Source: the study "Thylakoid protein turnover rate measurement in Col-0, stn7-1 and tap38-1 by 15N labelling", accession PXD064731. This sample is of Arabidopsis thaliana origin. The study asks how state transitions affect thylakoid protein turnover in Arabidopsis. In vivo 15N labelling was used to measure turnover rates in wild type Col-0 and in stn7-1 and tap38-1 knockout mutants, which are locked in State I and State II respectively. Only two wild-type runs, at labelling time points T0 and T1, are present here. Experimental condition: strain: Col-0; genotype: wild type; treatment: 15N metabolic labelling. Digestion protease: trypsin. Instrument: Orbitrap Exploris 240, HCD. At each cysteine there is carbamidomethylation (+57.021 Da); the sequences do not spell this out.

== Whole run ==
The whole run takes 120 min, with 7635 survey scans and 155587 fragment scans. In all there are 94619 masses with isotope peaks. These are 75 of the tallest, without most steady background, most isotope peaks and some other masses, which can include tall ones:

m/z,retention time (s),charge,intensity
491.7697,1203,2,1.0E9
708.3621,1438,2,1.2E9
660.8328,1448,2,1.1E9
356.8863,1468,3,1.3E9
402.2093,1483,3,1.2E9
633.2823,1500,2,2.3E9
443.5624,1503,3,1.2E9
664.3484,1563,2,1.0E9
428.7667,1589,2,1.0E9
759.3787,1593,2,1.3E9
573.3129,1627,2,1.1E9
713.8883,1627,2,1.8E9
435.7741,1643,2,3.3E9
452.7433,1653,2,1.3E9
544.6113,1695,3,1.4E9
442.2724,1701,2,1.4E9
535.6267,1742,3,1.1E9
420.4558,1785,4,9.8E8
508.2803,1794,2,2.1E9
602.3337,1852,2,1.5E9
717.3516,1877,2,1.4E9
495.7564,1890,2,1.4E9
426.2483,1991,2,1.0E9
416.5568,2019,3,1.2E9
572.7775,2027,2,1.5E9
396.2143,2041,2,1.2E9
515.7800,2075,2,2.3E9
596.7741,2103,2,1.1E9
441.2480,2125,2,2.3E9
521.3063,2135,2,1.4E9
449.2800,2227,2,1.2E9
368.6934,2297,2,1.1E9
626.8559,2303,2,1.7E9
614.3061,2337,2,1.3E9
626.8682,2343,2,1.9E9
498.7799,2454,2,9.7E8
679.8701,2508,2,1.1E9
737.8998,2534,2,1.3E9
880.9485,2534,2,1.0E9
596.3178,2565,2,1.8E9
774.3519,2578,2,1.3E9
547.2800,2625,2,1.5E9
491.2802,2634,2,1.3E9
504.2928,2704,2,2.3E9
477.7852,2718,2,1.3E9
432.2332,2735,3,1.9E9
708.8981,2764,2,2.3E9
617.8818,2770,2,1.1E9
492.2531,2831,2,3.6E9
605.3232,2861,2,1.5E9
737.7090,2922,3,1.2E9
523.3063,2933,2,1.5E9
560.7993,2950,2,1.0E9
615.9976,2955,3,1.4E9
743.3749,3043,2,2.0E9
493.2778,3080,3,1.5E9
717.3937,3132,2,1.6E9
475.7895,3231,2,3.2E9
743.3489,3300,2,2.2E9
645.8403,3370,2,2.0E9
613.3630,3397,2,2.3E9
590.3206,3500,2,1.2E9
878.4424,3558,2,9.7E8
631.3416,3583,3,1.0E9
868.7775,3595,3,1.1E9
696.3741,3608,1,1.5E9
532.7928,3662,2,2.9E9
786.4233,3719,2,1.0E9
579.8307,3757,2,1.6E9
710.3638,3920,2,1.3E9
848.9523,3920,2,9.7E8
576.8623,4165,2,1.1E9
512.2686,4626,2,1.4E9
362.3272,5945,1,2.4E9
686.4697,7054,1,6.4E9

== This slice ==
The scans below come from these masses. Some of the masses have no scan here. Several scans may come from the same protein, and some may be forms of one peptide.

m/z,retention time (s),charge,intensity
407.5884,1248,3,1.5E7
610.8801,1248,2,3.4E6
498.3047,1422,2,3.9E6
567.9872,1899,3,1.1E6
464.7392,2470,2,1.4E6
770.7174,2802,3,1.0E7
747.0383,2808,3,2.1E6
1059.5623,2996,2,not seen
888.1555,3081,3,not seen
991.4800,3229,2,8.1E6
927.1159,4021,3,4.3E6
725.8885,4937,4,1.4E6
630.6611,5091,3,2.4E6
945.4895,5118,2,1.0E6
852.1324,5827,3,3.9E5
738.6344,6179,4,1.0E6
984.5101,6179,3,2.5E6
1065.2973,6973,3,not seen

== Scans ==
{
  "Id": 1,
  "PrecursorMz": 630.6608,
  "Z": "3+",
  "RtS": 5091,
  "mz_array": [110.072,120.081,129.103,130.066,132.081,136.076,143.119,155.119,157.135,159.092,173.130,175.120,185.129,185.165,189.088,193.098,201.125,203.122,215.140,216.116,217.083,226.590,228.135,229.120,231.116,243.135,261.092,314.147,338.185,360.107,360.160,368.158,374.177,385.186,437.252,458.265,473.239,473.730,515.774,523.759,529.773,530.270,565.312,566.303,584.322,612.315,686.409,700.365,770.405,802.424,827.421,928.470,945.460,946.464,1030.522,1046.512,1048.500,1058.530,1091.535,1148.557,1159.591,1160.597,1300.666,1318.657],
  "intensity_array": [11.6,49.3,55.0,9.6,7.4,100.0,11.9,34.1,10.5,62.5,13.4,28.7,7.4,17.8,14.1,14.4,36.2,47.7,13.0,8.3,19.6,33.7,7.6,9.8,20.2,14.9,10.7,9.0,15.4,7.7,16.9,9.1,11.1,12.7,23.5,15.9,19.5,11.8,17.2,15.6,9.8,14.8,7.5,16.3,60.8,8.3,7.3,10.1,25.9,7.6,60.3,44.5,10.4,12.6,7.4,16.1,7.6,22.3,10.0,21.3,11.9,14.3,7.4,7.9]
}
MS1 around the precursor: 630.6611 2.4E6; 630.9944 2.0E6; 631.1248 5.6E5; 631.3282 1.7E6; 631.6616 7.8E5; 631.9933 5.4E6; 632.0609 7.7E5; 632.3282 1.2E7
Interpreted peaks: 120.08 imm(F), 136.08 imm(Y), 159.09 imm(W), 175.12 y1, 203.12 a2, 215.14 int. EL-CO, 228.14 int. GLG, 231.12 b2, 243.14 int. EL, 261.09 int. ME, 338.19 y2, 360.16 b3, 374.18 int. MEL, 437.25 y3, 584.32 y4, 700.37 y12-H2O++, 770.41 y5, 827.42 y6, 928.47 y7, 1091.54 y8, 1148.56 y9, 1318.66 y11
Leading candidate: VMELVGLGYTGWFVYR
Probability: 0.99
Protein: Protein CURVATURE THYLAKOID 1A, chloroplastic (CURT1A, O04616)

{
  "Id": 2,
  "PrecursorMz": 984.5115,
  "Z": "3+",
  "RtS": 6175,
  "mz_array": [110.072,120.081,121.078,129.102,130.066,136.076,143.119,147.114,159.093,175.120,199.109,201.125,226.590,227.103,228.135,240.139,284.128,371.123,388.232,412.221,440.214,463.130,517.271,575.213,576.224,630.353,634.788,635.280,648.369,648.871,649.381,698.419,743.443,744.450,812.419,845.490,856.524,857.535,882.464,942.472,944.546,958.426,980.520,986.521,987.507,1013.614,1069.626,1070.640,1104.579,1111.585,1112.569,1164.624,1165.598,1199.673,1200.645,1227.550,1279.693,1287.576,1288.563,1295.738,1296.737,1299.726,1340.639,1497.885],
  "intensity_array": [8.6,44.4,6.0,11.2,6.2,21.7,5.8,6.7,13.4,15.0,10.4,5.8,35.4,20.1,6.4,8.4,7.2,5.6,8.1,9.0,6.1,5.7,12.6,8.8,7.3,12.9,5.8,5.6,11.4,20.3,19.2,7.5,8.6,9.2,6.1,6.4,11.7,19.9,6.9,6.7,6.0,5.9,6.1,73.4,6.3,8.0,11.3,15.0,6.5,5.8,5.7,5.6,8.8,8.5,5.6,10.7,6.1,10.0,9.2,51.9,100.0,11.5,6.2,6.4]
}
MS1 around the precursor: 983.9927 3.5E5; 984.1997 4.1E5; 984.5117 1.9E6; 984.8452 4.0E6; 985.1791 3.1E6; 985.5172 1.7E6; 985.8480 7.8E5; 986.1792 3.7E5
Interpreted peaks: 175.12 y1, 388.23 y3, 517.27 y4, 575.21 b5, 630.35 y5, 648.37 y12++, 743.44 y6, 856.52 y7, 1069.63 y10, 1295.74 y12
Leading candidate: ADDCIGPEVESLVASLPEGGVLLLENVR
Probability: 0.90
Protein: Phosphoglycerate kinase 1, chloroplastic (PGK1, Q9LD57)

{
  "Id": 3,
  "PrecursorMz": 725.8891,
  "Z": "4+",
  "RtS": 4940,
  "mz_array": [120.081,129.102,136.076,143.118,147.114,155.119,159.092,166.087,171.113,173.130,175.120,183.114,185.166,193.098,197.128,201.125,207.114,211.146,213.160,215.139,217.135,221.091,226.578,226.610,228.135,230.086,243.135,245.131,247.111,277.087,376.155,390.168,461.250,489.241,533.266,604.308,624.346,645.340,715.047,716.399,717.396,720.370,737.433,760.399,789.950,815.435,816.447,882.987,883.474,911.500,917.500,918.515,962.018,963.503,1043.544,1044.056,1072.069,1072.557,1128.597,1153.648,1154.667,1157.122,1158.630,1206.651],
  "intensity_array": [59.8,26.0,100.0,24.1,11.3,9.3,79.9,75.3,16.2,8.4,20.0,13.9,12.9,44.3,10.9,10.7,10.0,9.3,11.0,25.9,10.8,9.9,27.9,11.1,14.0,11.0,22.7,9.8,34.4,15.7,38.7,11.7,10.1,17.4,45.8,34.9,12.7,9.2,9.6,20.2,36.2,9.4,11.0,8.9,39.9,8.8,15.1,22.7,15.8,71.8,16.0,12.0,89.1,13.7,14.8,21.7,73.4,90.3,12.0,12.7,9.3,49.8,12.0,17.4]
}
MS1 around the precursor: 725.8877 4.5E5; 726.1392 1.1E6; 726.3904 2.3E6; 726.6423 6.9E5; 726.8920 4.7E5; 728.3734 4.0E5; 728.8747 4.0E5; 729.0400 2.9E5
Interpreted peaks: 120.08 imm(F), 136.08 imm(Y), 143.12 int. GL-CO, 159.09 imm(W), 171.11 int. GL, 175.12 y1, 183.11 b2-CH4SO, 185.17 int. LV-CO, 193.10 int. GY-CO, 213.16 int. LV, 215.14 int. EL-CO, 221.09 int. GY, 228.14 int. GLG, 243.14 int. EL, 247.11 b2, 277.09 int. M(ox)E, 376.16 b3, 390.17 int. M(ox)EL, 489.24 b4, 624.35 y5, 645.34 b6, 715.05 y17+++, 716.40 y11++, 737.43 y6, 789.95 y12++, 815.44 b8, 882.99 y13++, 911.50 y14++, 962.02 y15++, 1043.54 y16++, 1072.07 y17++, 1128.60 y18++, 1157.12 y19++, 1206.65 y20++
Leading candidate: VM(ox)ELVGLGYTGWFVYRYLLFKSSR
Probability: 0.99
Protein: Protein CURVATURE THYLAKOID 1A, chloroplastic (CURT1A, O04616)

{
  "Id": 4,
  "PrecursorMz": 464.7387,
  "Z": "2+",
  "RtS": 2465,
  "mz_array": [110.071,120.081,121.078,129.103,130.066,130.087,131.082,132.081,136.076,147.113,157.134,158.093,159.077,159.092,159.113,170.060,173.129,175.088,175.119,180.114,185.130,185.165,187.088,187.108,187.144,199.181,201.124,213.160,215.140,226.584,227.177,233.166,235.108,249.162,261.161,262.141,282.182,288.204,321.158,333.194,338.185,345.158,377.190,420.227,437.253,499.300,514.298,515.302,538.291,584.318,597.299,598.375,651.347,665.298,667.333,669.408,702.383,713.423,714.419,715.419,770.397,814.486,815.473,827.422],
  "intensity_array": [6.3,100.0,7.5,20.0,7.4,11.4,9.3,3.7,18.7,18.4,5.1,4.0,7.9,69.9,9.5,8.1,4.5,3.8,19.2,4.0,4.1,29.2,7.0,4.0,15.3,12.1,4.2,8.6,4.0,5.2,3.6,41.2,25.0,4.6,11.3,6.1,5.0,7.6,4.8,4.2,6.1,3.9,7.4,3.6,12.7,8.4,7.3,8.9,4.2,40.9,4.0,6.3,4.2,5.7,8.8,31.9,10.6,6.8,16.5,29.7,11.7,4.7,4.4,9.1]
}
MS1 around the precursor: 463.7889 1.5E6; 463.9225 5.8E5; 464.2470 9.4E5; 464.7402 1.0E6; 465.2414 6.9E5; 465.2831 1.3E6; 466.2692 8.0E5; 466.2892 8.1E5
Compared with scan 1, the neutral mass is about 961.50 Da lighter. Recurring here: scan 1's y1, y2, y3, y4, y5 and y6.
Interpreted peaks: 120.08 imm(F), 131.08 a2, 136.08 imm(Y), 158.09 y1-NH3, 159.08 b2, 159.09 imm(W), 175.12 y1, 321.16 y2-NH3, 338.19 y2, 345.16 b3, 377.19 y5-NH3++, 420.23 y3-NH3, 437.25 y3, 584.32 y4, 770.40 y5, 827.42 y6
Leading candidate: TGWFVYR
Probability: 0.99
Protein: Protein CURVATURE THYLAKOID 1A, chloroplastic (CURT1A, O04616)

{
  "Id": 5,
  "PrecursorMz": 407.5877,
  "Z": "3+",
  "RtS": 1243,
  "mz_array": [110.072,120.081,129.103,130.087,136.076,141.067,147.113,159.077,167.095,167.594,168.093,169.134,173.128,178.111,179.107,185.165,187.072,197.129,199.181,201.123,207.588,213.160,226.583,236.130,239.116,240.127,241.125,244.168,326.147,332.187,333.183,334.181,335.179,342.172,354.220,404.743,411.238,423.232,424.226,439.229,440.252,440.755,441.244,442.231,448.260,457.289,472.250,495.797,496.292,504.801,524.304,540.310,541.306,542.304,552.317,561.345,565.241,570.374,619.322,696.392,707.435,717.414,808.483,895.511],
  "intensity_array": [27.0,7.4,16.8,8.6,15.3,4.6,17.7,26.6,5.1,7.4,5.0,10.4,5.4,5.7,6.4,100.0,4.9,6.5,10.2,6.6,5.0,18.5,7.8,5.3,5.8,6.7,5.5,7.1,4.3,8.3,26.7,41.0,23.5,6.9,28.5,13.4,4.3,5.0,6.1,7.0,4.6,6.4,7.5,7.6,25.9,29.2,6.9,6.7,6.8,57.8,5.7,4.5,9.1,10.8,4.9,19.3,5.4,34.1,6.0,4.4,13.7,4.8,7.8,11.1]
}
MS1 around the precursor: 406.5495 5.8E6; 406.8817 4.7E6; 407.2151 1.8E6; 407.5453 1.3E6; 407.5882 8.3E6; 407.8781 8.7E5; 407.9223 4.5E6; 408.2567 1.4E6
Interpreted peaks: 110.07 imm(H), 129.10 y1-H2O, 130.09 y1-NH3, 147.11 y1, 173.13 int. LS-CO, 185.17 a2, 201.12 int. LS, 213.16 b2, 239.12 int. TH, 244.17 y2, 326.15 int. STH, 354.22 y6++, 404.74 y7++, 439.23 int. LSTH, 448.26 y8++, 457.29 y4, 495.80 y9-H2O++, 496.29 y9-NH3++, 504.80 y9++, 561.35 y10++, 570.37 y5, 707.44 y6, 808.48 y7, 895.51 y8
Leading candidate: VILSTHLGRPK
Probability: 0.99
Protein: Phosphoglycerate kinase 1, chloroplastic (PGK1, Q9LD57) (or a close relative)

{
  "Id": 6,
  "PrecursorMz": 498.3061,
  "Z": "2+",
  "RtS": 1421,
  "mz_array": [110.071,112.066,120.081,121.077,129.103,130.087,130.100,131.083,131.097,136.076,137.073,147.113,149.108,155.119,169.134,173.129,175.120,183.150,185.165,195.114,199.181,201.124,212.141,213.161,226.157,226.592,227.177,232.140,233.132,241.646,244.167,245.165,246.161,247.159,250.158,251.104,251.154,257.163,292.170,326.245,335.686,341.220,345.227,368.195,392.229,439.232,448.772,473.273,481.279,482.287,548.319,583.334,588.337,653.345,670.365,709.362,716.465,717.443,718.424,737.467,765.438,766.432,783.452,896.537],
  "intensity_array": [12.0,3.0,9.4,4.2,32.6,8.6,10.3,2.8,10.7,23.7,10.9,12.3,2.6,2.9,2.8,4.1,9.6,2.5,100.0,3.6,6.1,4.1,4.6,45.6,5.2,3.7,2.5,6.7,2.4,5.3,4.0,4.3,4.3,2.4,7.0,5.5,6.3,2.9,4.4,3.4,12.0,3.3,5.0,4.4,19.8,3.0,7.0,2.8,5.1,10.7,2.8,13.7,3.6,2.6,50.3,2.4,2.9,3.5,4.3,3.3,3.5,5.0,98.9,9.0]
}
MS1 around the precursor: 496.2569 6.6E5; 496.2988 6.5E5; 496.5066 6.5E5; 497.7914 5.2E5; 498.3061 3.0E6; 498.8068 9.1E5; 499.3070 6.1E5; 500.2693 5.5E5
Against scan 5, this peptide measures about 225.14 Da lighter. Shared peaks include scan 5's b2. Moved by the same mass, divided by the ion's charge: that scan's y4 to 232.14 (y2 here), y5 to 345.23 (y3 here), y6 to 482.29 (y4 here), y6++ to 241.65 (y4++ here), y7 to 583.33 (y5 here).
Interpreted peaks: 110.07 imm(H), 173.13 int. LS-CO, 175.12 y1, 185.17 a2, 199.18 int. IL-CO, 201.12 int. LS, 213.16 b2, 227.18 int. IL, 232.14 y2, 233.13 y4-NH3++, 241.65 y4++, 292.17 y5++, 326.25 b3, 335.69 y6++, 345.23 y3, 392.23 y7++, 439.23 int. LSTH, 448.77 y8++, 482.29 y4, 583.33 y5, 653.35 y6-NH3, 670.37 y6, 765.44 y7-H2O, 783.45 y7, 896.54 y8
Leading candidate: VILSTHLGR
Probability: 0.99
Protein: Phosphoglycerate kinase 1, chloroplastic (PGK1, Q9LD57) (or a close relative)

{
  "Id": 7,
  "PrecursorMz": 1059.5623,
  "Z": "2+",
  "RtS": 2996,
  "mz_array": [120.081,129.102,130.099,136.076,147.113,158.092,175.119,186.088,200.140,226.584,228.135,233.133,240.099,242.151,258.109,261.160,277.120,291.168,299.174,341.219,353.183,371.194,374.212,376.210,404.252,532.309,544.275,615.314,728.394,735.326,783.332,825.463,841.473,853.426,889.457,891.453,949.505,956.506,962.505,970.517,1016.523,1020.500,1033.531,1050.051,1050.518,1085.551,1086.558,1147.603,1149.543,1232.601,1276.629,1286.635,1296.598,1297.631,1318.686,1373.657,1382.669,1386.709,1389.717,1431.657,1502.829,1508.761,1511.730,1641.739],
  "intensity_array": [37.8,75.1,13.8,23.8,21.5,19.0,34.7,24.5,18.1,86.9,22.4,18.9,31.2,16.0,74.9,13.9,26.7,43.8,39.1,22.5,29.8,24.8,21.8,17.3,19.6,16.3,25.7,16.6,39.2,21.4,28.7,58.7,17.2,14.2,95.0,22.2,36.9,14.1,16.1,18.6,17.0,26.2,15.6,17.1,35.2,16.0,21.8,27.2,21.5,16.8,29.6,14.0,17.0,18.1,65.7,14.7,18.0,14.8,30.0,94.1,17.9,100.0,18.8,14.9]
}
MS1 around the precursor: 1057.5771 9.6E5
Interpreted peaks: 129.10 y1-H2O, 147.11 y1, 200.14 b2, 291.17 y3, 299.17 int. QLG, 404.25 y4, 532.31 y5, 544.28 b6, 615.31 b7, 728.39 b8, 841.47 b9, 962.51 y9, 970.52 b10, 1016.52 y10-NH3, 1050.05 precursor-H2O++, 1147.60 y11, 1276.63 y12, 1389.72 y13, 1502.83 y14
Leading candidate: KAGATDAILENAETSLQLGSK with an M+1 precursor
Probability: 0.99
Protein: K(+) efflux antiporter 3, chloroplastic (KEA3, Q9M0Z3)

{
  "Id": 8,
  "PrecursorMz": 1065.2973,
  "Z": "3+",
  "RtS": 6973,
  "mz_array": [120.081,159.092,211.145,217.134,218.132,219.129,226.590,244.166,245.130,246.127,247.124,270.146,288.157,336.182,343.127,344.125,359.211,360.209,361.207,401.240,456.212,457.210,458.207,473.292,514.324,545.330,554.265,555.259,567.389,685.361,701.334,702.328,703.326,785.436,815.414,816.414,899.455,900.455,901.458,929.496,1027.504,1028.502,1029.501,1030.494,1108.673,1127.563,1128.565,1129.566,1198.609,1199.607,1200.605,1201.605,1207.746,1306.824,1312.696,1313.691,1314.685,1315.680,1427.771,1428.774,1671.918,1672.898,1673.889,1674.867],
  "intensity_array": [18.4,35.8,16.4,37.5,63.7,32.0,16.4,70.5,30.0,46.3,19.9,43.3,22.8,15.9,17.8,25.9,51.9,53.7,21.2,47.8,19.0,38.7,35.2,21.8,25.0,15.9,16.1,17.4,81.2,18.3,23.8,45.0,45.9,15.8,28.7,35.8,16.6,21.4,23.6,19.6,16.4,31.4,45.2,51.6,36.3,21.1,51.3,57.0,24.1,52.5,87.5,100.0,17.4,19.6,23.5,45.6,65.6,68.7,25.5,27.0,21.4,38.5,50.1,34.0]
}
Interpreted peaks: 159.09 imm(W), 244.17 y2, 270.15 b3-H2O, 288.16 b3, 401.24 b4, 514.32 b5, 567.39 y5, 1108.67 y11, 1207.75 y12, 1306.82 y13
Leading candidate: STVLIYGGGAIVAVWLSSIVVGAINSVPLLPK
Probability: 0.90
Protein: Protein CURVATURE THYLAKOID 1A, chloroplastic (CURT1A, O04616)

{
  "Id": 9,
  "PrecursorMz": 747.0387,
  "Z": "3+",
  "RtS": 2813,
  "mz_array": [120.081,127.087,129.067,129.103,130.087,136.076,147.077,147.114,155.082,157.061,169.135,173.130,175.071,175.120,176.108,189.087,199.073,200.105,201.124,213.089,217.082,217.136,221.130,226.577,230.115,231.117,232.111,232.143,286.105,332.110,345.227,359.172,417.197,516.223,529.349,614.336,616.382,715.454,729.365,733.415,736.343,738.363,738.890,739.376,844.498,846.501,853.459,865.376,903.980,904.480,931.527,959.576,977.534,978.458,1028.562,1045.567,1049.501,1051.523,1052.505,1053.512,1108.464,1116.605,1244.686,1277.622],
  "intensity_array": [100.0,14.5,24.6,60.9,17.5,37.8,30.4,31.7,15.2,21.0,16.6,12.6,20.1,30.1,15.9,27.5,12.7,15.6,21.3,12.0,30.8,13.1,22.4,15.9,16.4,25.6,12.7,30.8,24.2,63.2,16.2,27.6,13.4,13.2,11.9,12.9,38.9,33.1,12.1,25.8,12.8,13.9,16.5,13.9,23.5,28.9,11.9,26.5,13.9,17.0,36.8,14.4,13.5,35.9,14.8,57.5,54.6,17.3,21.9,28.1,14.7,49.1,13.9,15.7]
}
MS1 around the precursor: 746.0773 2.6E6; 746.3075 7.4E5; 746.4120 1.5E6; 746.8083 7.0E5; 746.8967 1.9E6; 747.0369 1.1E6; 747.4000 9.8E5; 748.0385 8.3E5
Interpreted peaks: 129.10 y1-H2O, 130.09 y1-NH3, 147.08 a2, 147.11 y1, 157.06 b2-H2O, 175.07 b2, 286.11 b3-H2O, 733.42 y6, 846.50 y7, 853.46 y15++, 903.98 y16++, 904.48 y16++ M+1, 959.58 y8
Leading candidate: SSEETSSIDTNELITDLKEK
Probability: 0.90
Protein: Protein CURVATURE THYLAKOID 1A, chloroplastic (CURT1A, O04616)

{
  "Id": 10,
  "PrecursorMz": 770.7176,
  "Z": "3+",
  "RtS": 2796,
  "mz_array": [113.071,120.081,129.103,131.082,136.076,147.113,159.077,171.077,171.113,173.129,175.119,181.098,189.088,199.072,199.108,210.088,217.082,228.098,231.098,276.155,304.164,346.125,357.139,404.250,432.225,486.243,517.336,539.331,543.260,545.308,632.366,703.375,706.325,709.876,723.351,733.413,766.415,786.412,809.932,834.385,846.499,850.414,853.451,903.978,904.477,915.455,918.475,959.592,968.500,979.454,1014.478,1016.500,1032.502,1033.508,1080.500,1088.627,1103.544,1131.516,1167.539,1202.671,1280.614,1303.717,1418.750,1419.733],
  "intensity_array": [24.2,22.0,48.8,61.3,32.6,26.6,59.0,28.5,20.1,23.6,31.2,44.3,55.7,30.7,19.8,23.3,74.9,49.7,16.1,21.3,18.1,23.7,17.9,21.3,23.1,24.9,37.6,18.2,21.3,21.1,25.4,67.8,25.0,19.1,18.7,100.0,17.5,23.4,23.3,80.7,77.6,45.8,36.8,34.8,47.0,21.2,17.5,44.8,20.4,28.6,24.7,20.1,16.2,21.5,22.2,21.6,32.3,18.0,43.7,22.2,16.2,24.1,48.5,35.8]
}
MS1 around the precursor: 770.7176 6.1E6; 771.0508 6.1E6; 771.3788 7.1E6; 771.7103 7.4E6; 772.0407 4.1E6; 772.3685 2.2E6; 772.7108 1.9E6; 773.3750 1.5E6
Against scan 9, this peptide measures about 71.04 Da heavier. Shared peaks include scan 9's y1, y6, y7, y8, y15++ and y16++.
Interpreted peaks: 129.10 y1-H2O, 131.08 a2, 147.11 y1, 159.08 b2, 228.10 b3-H2O, 276.16 y2, 346.13 int. SEE, 357.14 b4-H2O, 404.25 y3, 517.34 y4, 632.37 y5, 709.88 y12++, 733.41 y6, 766.42 y13++, 809.93 y14++, 846.50 y7, 853.45 y15++, 903.98 y16++, 904.48 y16++ M+1, 959.59 y8, 968.50 y17++, 1088.63 y9, 1202.67 y10, 1303.72 y11, 1418.75 y12
Leading candidate: ASSEETSSIDTNELITDLKEK
Probability: 0.99
Protein: Protein CURVATURE THYLAKOID 1A, chloroplastic (CURT1A, O04616)
Probable co-eluting peptide: MPSAVGYQPTLSTEM(ox)GTLQER, charge 3, m/z 771.37; its peaks: 175.12 y1, 304.16 y2, 432.23 y3, 486.24 b5, 543.26 b6, 545.31 y4, 703.38 y6, 706.33 b7, 834.39 b8, 850.41 y7, 979.45 y8, 1080.50 y9, 1167.54 y10, 1280.61 y11

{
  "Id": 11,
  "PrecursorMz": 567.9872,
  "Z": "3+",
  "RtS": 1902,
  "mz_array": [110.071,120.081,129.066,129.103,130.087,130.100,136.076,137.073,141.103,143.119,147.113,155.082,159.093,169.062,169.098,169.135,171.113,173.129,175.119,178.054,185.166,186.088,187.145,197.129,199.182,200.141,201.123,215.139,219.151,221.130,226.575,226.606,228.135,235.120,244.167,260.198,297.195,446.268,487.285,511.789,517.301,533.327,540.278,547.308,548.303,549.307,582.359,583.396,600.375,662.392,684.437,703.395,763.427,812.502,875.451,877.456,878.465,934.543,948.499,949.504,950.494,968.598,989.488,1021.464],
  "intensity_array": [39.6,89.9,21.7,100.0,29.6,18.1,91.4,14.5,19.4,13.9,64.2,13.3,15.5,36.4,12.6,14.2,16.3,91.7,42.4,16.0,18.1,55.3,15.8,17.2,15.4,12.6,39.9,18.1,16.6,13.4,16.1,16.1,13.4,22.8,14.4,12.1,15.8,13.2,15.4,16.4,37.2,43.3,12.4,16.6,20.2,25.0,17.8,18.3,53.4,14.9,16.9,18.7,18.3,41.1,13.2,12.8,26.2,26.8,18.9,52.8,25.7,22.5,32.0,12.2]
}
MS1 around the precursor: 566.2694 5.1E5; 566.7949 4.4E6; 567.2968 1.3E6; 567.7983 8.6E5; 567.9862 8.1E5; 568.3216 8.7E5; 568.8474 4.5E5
Interpreted peaks: 129.10 y1-H2O, 130.09 y1-NH3, 147.11 y1, 169.10 b2-NH3, 446.27 y4, 487.29 b5, 517.30 y5, 582.36 b6-H2O, 600.38 b6, 703.40 y7, 875.45 y9, 989.49 y11
Leading candidate: KGVTTIIGGGDSVAAVEK
Probability: 0.90
Protein: Phosphoglycerate kinase 1, chloroplastic (PGK1, Q9LD57) (or a close relative)

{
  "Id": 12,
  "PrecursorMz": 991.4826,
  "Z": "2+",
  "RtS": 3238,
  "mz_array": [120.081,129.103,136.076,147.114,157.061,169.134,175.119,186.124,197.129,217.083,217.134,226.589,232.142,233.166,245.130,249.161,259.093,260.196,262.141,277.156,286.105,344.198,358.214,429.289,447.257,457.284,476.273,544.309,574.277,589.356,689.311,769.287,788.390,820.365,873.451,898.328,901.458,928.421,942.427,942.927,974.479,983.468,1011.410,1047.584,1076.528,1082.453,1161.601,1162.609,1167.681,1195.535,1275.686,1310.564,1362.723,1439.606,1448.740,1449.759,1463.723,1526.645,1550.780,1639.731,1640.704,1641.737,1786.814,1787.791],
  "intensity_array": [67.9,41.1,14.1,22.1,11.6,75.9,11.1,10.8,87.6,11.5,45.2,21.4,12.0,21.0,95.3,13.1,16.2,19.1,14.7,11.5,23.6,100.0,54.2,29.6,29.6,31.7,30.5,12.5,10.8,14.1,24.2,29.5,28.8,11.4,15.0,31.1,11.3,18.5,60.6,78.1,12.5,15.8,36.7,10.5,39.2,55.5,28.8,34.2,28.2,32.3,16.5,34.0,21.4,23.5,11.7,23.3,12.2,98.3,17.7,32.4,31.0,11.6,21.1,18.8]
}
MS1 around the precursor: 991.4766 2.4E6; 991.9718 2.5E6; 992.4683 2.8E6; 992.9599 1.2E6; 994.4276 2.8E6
Relative to scan 9, the neutral mass is about 257.14 Da lighter. Shared peaks include that scan's y1. Shifted by that mass: scan 9's y6 to 476.27 (y4 here), y7 to 589.36 (y5 here).
Interpreted peaks: 129.10 y1-H2O, 147.11 y1, 157.06 b2-H2O, 260.20 y2, 286.11 b3-H2O, 476.27 y4, 589.36 y5, 1161.60 y10, 1162.61 y10 M+1, 1448.74 y13
Leading candidate: SSEETSSIDTNELITDLK
Probability: 0.90
Protein: Protein CURVATURE THYLAKOID 1A, chloroplastic (CURT1A, O04616)

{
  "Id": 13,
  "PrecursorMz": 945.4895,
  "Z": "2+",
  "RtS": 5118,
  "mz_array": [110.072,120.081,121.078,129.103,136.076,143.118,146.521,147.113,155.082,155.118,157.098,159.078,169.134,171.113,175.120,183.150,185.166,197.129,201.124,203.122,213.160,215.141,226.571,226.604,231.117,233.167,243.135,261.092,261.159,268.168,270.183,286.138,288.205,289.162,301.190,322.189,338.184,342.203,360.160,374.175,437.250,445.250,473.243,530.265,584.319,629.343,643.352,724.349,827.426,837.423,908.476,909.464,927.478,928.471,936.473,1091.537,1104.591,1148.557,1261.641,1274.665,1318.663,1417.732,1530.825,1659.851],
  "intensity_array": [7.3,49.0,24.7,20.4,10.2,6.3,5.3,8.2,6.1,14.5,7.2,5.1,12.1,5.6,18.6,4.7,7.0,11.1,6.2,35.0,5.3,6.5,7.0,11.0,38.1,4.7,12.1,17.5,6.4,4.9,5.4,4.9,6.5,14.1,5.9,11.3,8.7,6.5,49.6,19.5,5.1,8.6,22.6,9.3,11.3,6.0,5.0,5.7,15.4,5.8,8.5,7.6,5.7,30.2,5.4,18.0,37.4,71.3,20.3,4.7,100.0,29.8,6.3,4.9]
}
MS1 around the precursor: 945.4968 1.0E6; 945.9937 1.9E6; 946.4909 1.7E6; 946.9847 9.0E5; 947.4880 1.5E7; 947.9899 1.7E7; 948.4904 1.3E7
Same neutral mass as scan 1, at another charge and at about the same time. Shared peaks include that scan's y2, y3, y4, y6, y7, y8, y9 and y11.
Interpreted peaks: 120.08 imm(F), 129.10 int. VG-CO, 136.08 imm(Y), 143.12 int. GL-CO, 157.10 int. VG, 159.08 int. TG, 171.11 int. GL, 175.12 y1, 185.17 int. LV-CO, 203.12 a2, 213.16 int. LV, 215.14 int. EL-CO, 231.12 b2, 243.14 int. EL, 261.09 int. ME, 270.18 int. LVG, 338.18 y2, 342.20 int. ELV, 360.16 b3, 374.18 int. MEL, 437.25 y3, 445.25 a4, 473.24 b4, 584.32 y4, 827.43 y6, 928.47 y7, 1091.54 y8, 1148.56 y9, 1261.64 y10, 1318.66 y11, 1417.73 y12, 1530.83 y13, 1659.85 y14
Leading candidate: VMELVGLGYTGWFVYR
Probability: 0.99
Protein: Protein CURVATURE THYLAKOID 1A, chloroplastic (CURT1A, O04616)

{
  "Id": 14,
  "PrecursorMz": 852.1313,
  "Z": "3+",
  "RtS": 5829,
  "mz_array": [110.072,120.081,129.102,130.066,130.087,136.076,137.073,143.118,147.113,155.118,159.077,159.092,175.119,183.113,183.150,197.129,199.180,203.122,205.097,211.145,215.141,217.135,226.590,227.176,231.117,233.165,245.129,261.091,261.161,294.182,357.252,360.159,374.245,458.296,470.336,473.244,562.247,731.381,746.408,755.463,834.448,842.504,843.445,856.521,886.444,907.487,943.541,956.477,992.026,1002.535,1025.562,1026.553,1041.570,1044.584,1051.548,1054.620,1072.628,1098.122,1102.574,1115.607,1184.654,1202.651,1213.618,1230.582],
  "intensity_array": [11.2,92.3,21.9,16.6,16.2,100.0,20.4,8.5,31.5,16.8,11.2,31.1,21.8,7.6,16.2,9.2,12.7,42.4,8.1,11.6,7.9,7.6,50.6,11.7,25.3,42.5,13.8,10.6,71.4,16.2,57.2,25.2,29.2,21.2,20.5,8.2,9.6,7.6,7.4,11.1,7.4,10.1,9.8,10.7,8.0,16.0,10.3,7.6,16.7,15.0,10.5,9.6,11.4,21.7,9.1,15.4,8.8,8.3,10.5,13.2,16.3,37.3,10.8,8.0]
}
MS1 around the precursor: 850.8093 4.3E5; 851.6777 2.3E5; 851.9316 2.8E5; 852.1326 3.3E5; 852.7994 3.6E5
Against scan 13, this peptide measures about 664.41 Da heavier. The peaks in common include that scan's b2, b3 and b4.
Interpreted peaks: 120.08 imm(F), 129.10 y1-H2O, 130.09 y1-NH3, 136.08 imm(Y), 147.11 y1, 159.09 imm(W), 203.12 a2, 231.12 b2, 294.18 y2, 360.16 b3, 374.25 int. LLF, 473.24 b4, 746.41 y11++, 992.03 y16++, 1041.57 y17++, 1098.12 y18++, 1102.57 b11-H2O
Leading candidate: VMELVGLGYTGWFVYRYLLFK
Probability: 0.90
Protein: Protein CURVATURE THYLAKOID 1A, chloroplastic (CURT1A, O04616)

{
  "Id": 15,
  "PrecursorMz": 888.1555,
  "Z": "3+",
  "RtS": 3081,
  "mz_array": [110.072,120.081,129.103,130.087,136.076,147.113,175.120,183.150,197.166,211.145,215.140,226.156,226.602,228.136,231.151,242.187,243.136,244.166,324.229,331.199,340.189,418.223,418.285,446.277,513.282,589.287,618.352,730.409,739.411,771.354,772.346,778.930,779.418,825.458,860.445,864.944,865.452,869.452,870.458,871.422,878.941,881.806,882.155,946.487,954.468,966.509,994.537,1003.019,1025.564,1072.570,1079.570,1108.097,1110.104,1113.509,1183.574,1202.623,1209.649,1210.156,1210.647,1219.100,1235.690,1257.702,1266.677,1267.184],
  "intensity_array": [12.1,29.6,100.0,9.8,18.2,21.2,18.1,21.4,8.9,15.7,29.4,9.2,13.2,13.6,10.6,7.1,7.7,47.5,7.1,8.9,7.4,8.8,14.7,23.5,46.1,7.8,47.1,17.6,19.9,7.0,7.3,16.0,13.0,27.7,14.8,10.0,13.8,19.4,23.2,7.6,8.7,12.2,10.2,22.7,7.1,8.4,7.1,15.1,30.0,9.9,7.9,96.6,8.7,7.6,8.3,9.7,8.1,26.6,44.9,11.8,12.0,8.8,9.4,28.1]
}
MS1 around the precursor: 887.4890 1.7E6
Interpreted peaks: 120.08 imm(F), 129.10 y1-H2O, 130.09 y1-NH3, 136.08 imm(Y), 147.11 y1, 226.16 y2-H2O, 228.14 int. AGV, 242.19 b2, 244.17 y2, 324.23 int. PIL, 331.20 y3, 418.22 y4, 418.29 a4, 446.28 b4, 778.93 y16++, 860.45 y9, 864.94 y18++, 865.45 y18++ M+1, 881.81 precursor-NH3+++, 946.49 y19++, 1003.02 y20++, 1072.57 b21++, 1108.10 y22++, 1210.16 y24++, 1210.65 y24++ M+1, 1266.68 y25++, 1267.18 y25++ M+1
Leading candidate: KLGFPILYGDGSRPSVLQSAGVSSPK with an M+2 precursor
Probability: 0.99
Protein: K(+) efflux antiporter 3, chloroplastic (KEA3, Q9M0Z3)

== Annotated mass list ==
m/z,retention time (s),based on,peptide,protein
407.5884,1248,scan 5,VILSTHLGRPK,PGK1 (or a close relative)
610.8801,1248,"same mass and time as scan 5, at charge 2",VILSTHLGRPK,PGK1 (or a close relative)
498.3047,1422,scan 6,VILSTHLGR,PGK1 (or a close relative)
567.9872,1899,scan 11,KGVTTIIGGGDSVAAVEK,PGK1 (or a close relative)
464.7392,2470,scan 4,TGWFVYR,CURT1A
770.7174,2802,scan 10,ASSEETSSIDTNELITDLKEK,CURT1A
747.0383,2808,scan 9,SSEETSSIDTNELITDLKEK,CURT1A
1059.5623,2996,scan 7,KAGATDAILENAETSLQLGSK with an M+1 precursor,KEA3
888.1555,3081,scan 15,KLGFPILYGDGSRPSVLQSAGVSSPK with an M+2 precursor,KEA3
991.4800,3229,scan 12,SSEETSSIDTNELITDLK,CURT1A
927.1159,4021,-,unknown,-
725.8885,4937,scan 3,VM(ox)ELVGLGYTGWFVYRYLLFKSSR,CURT1A
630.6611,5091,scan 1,VMELVGLGYTGWFVYR,CURT1A
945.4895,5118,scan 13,VMELVGLGYTGWFVYR,CURT1A
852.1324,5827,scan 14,VMELVGLGYTGWFVYRYLLFK,CURT1A
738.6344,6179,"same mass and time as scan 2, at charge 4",ADDCIGPEVESLVASLPEGGVLLLENVR,PGK1
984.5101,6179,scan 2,ADDCIGPEVESLVASLPEGGVLLLENVR,PGK1
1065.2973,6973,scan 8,STVLIYGGGAIVAVWLSSIVVGAINSVPLLPK,CURT1A

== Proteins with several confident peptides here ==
- Scans 1, 3, 4, 8, 9, 10, 12, 13 and 14: 8 peptides of Protein CURVATURE THYLAKOID 1A, chloroplastic (CURT1A, O04616). These scans cover residues 63-83 and 91-146 of its 164 residues.
- Scans 2, 5, 6 and 11: 4 peptides of Phosphoglycerate kinase 1, chloroplastic (PGK1, Q9LD57). These scans cover residues 134-144, 170-197 and 424-441 of its 481 residues. 3 of the peptides could also come from a close relative.
- Scans 7 and 15: 2 peptides of K(+) efflux antiporter 3, chloroplastic (KEA3, Q9M0Z3). These scans cover residues 573-598 and 641-661 of its 776 residues.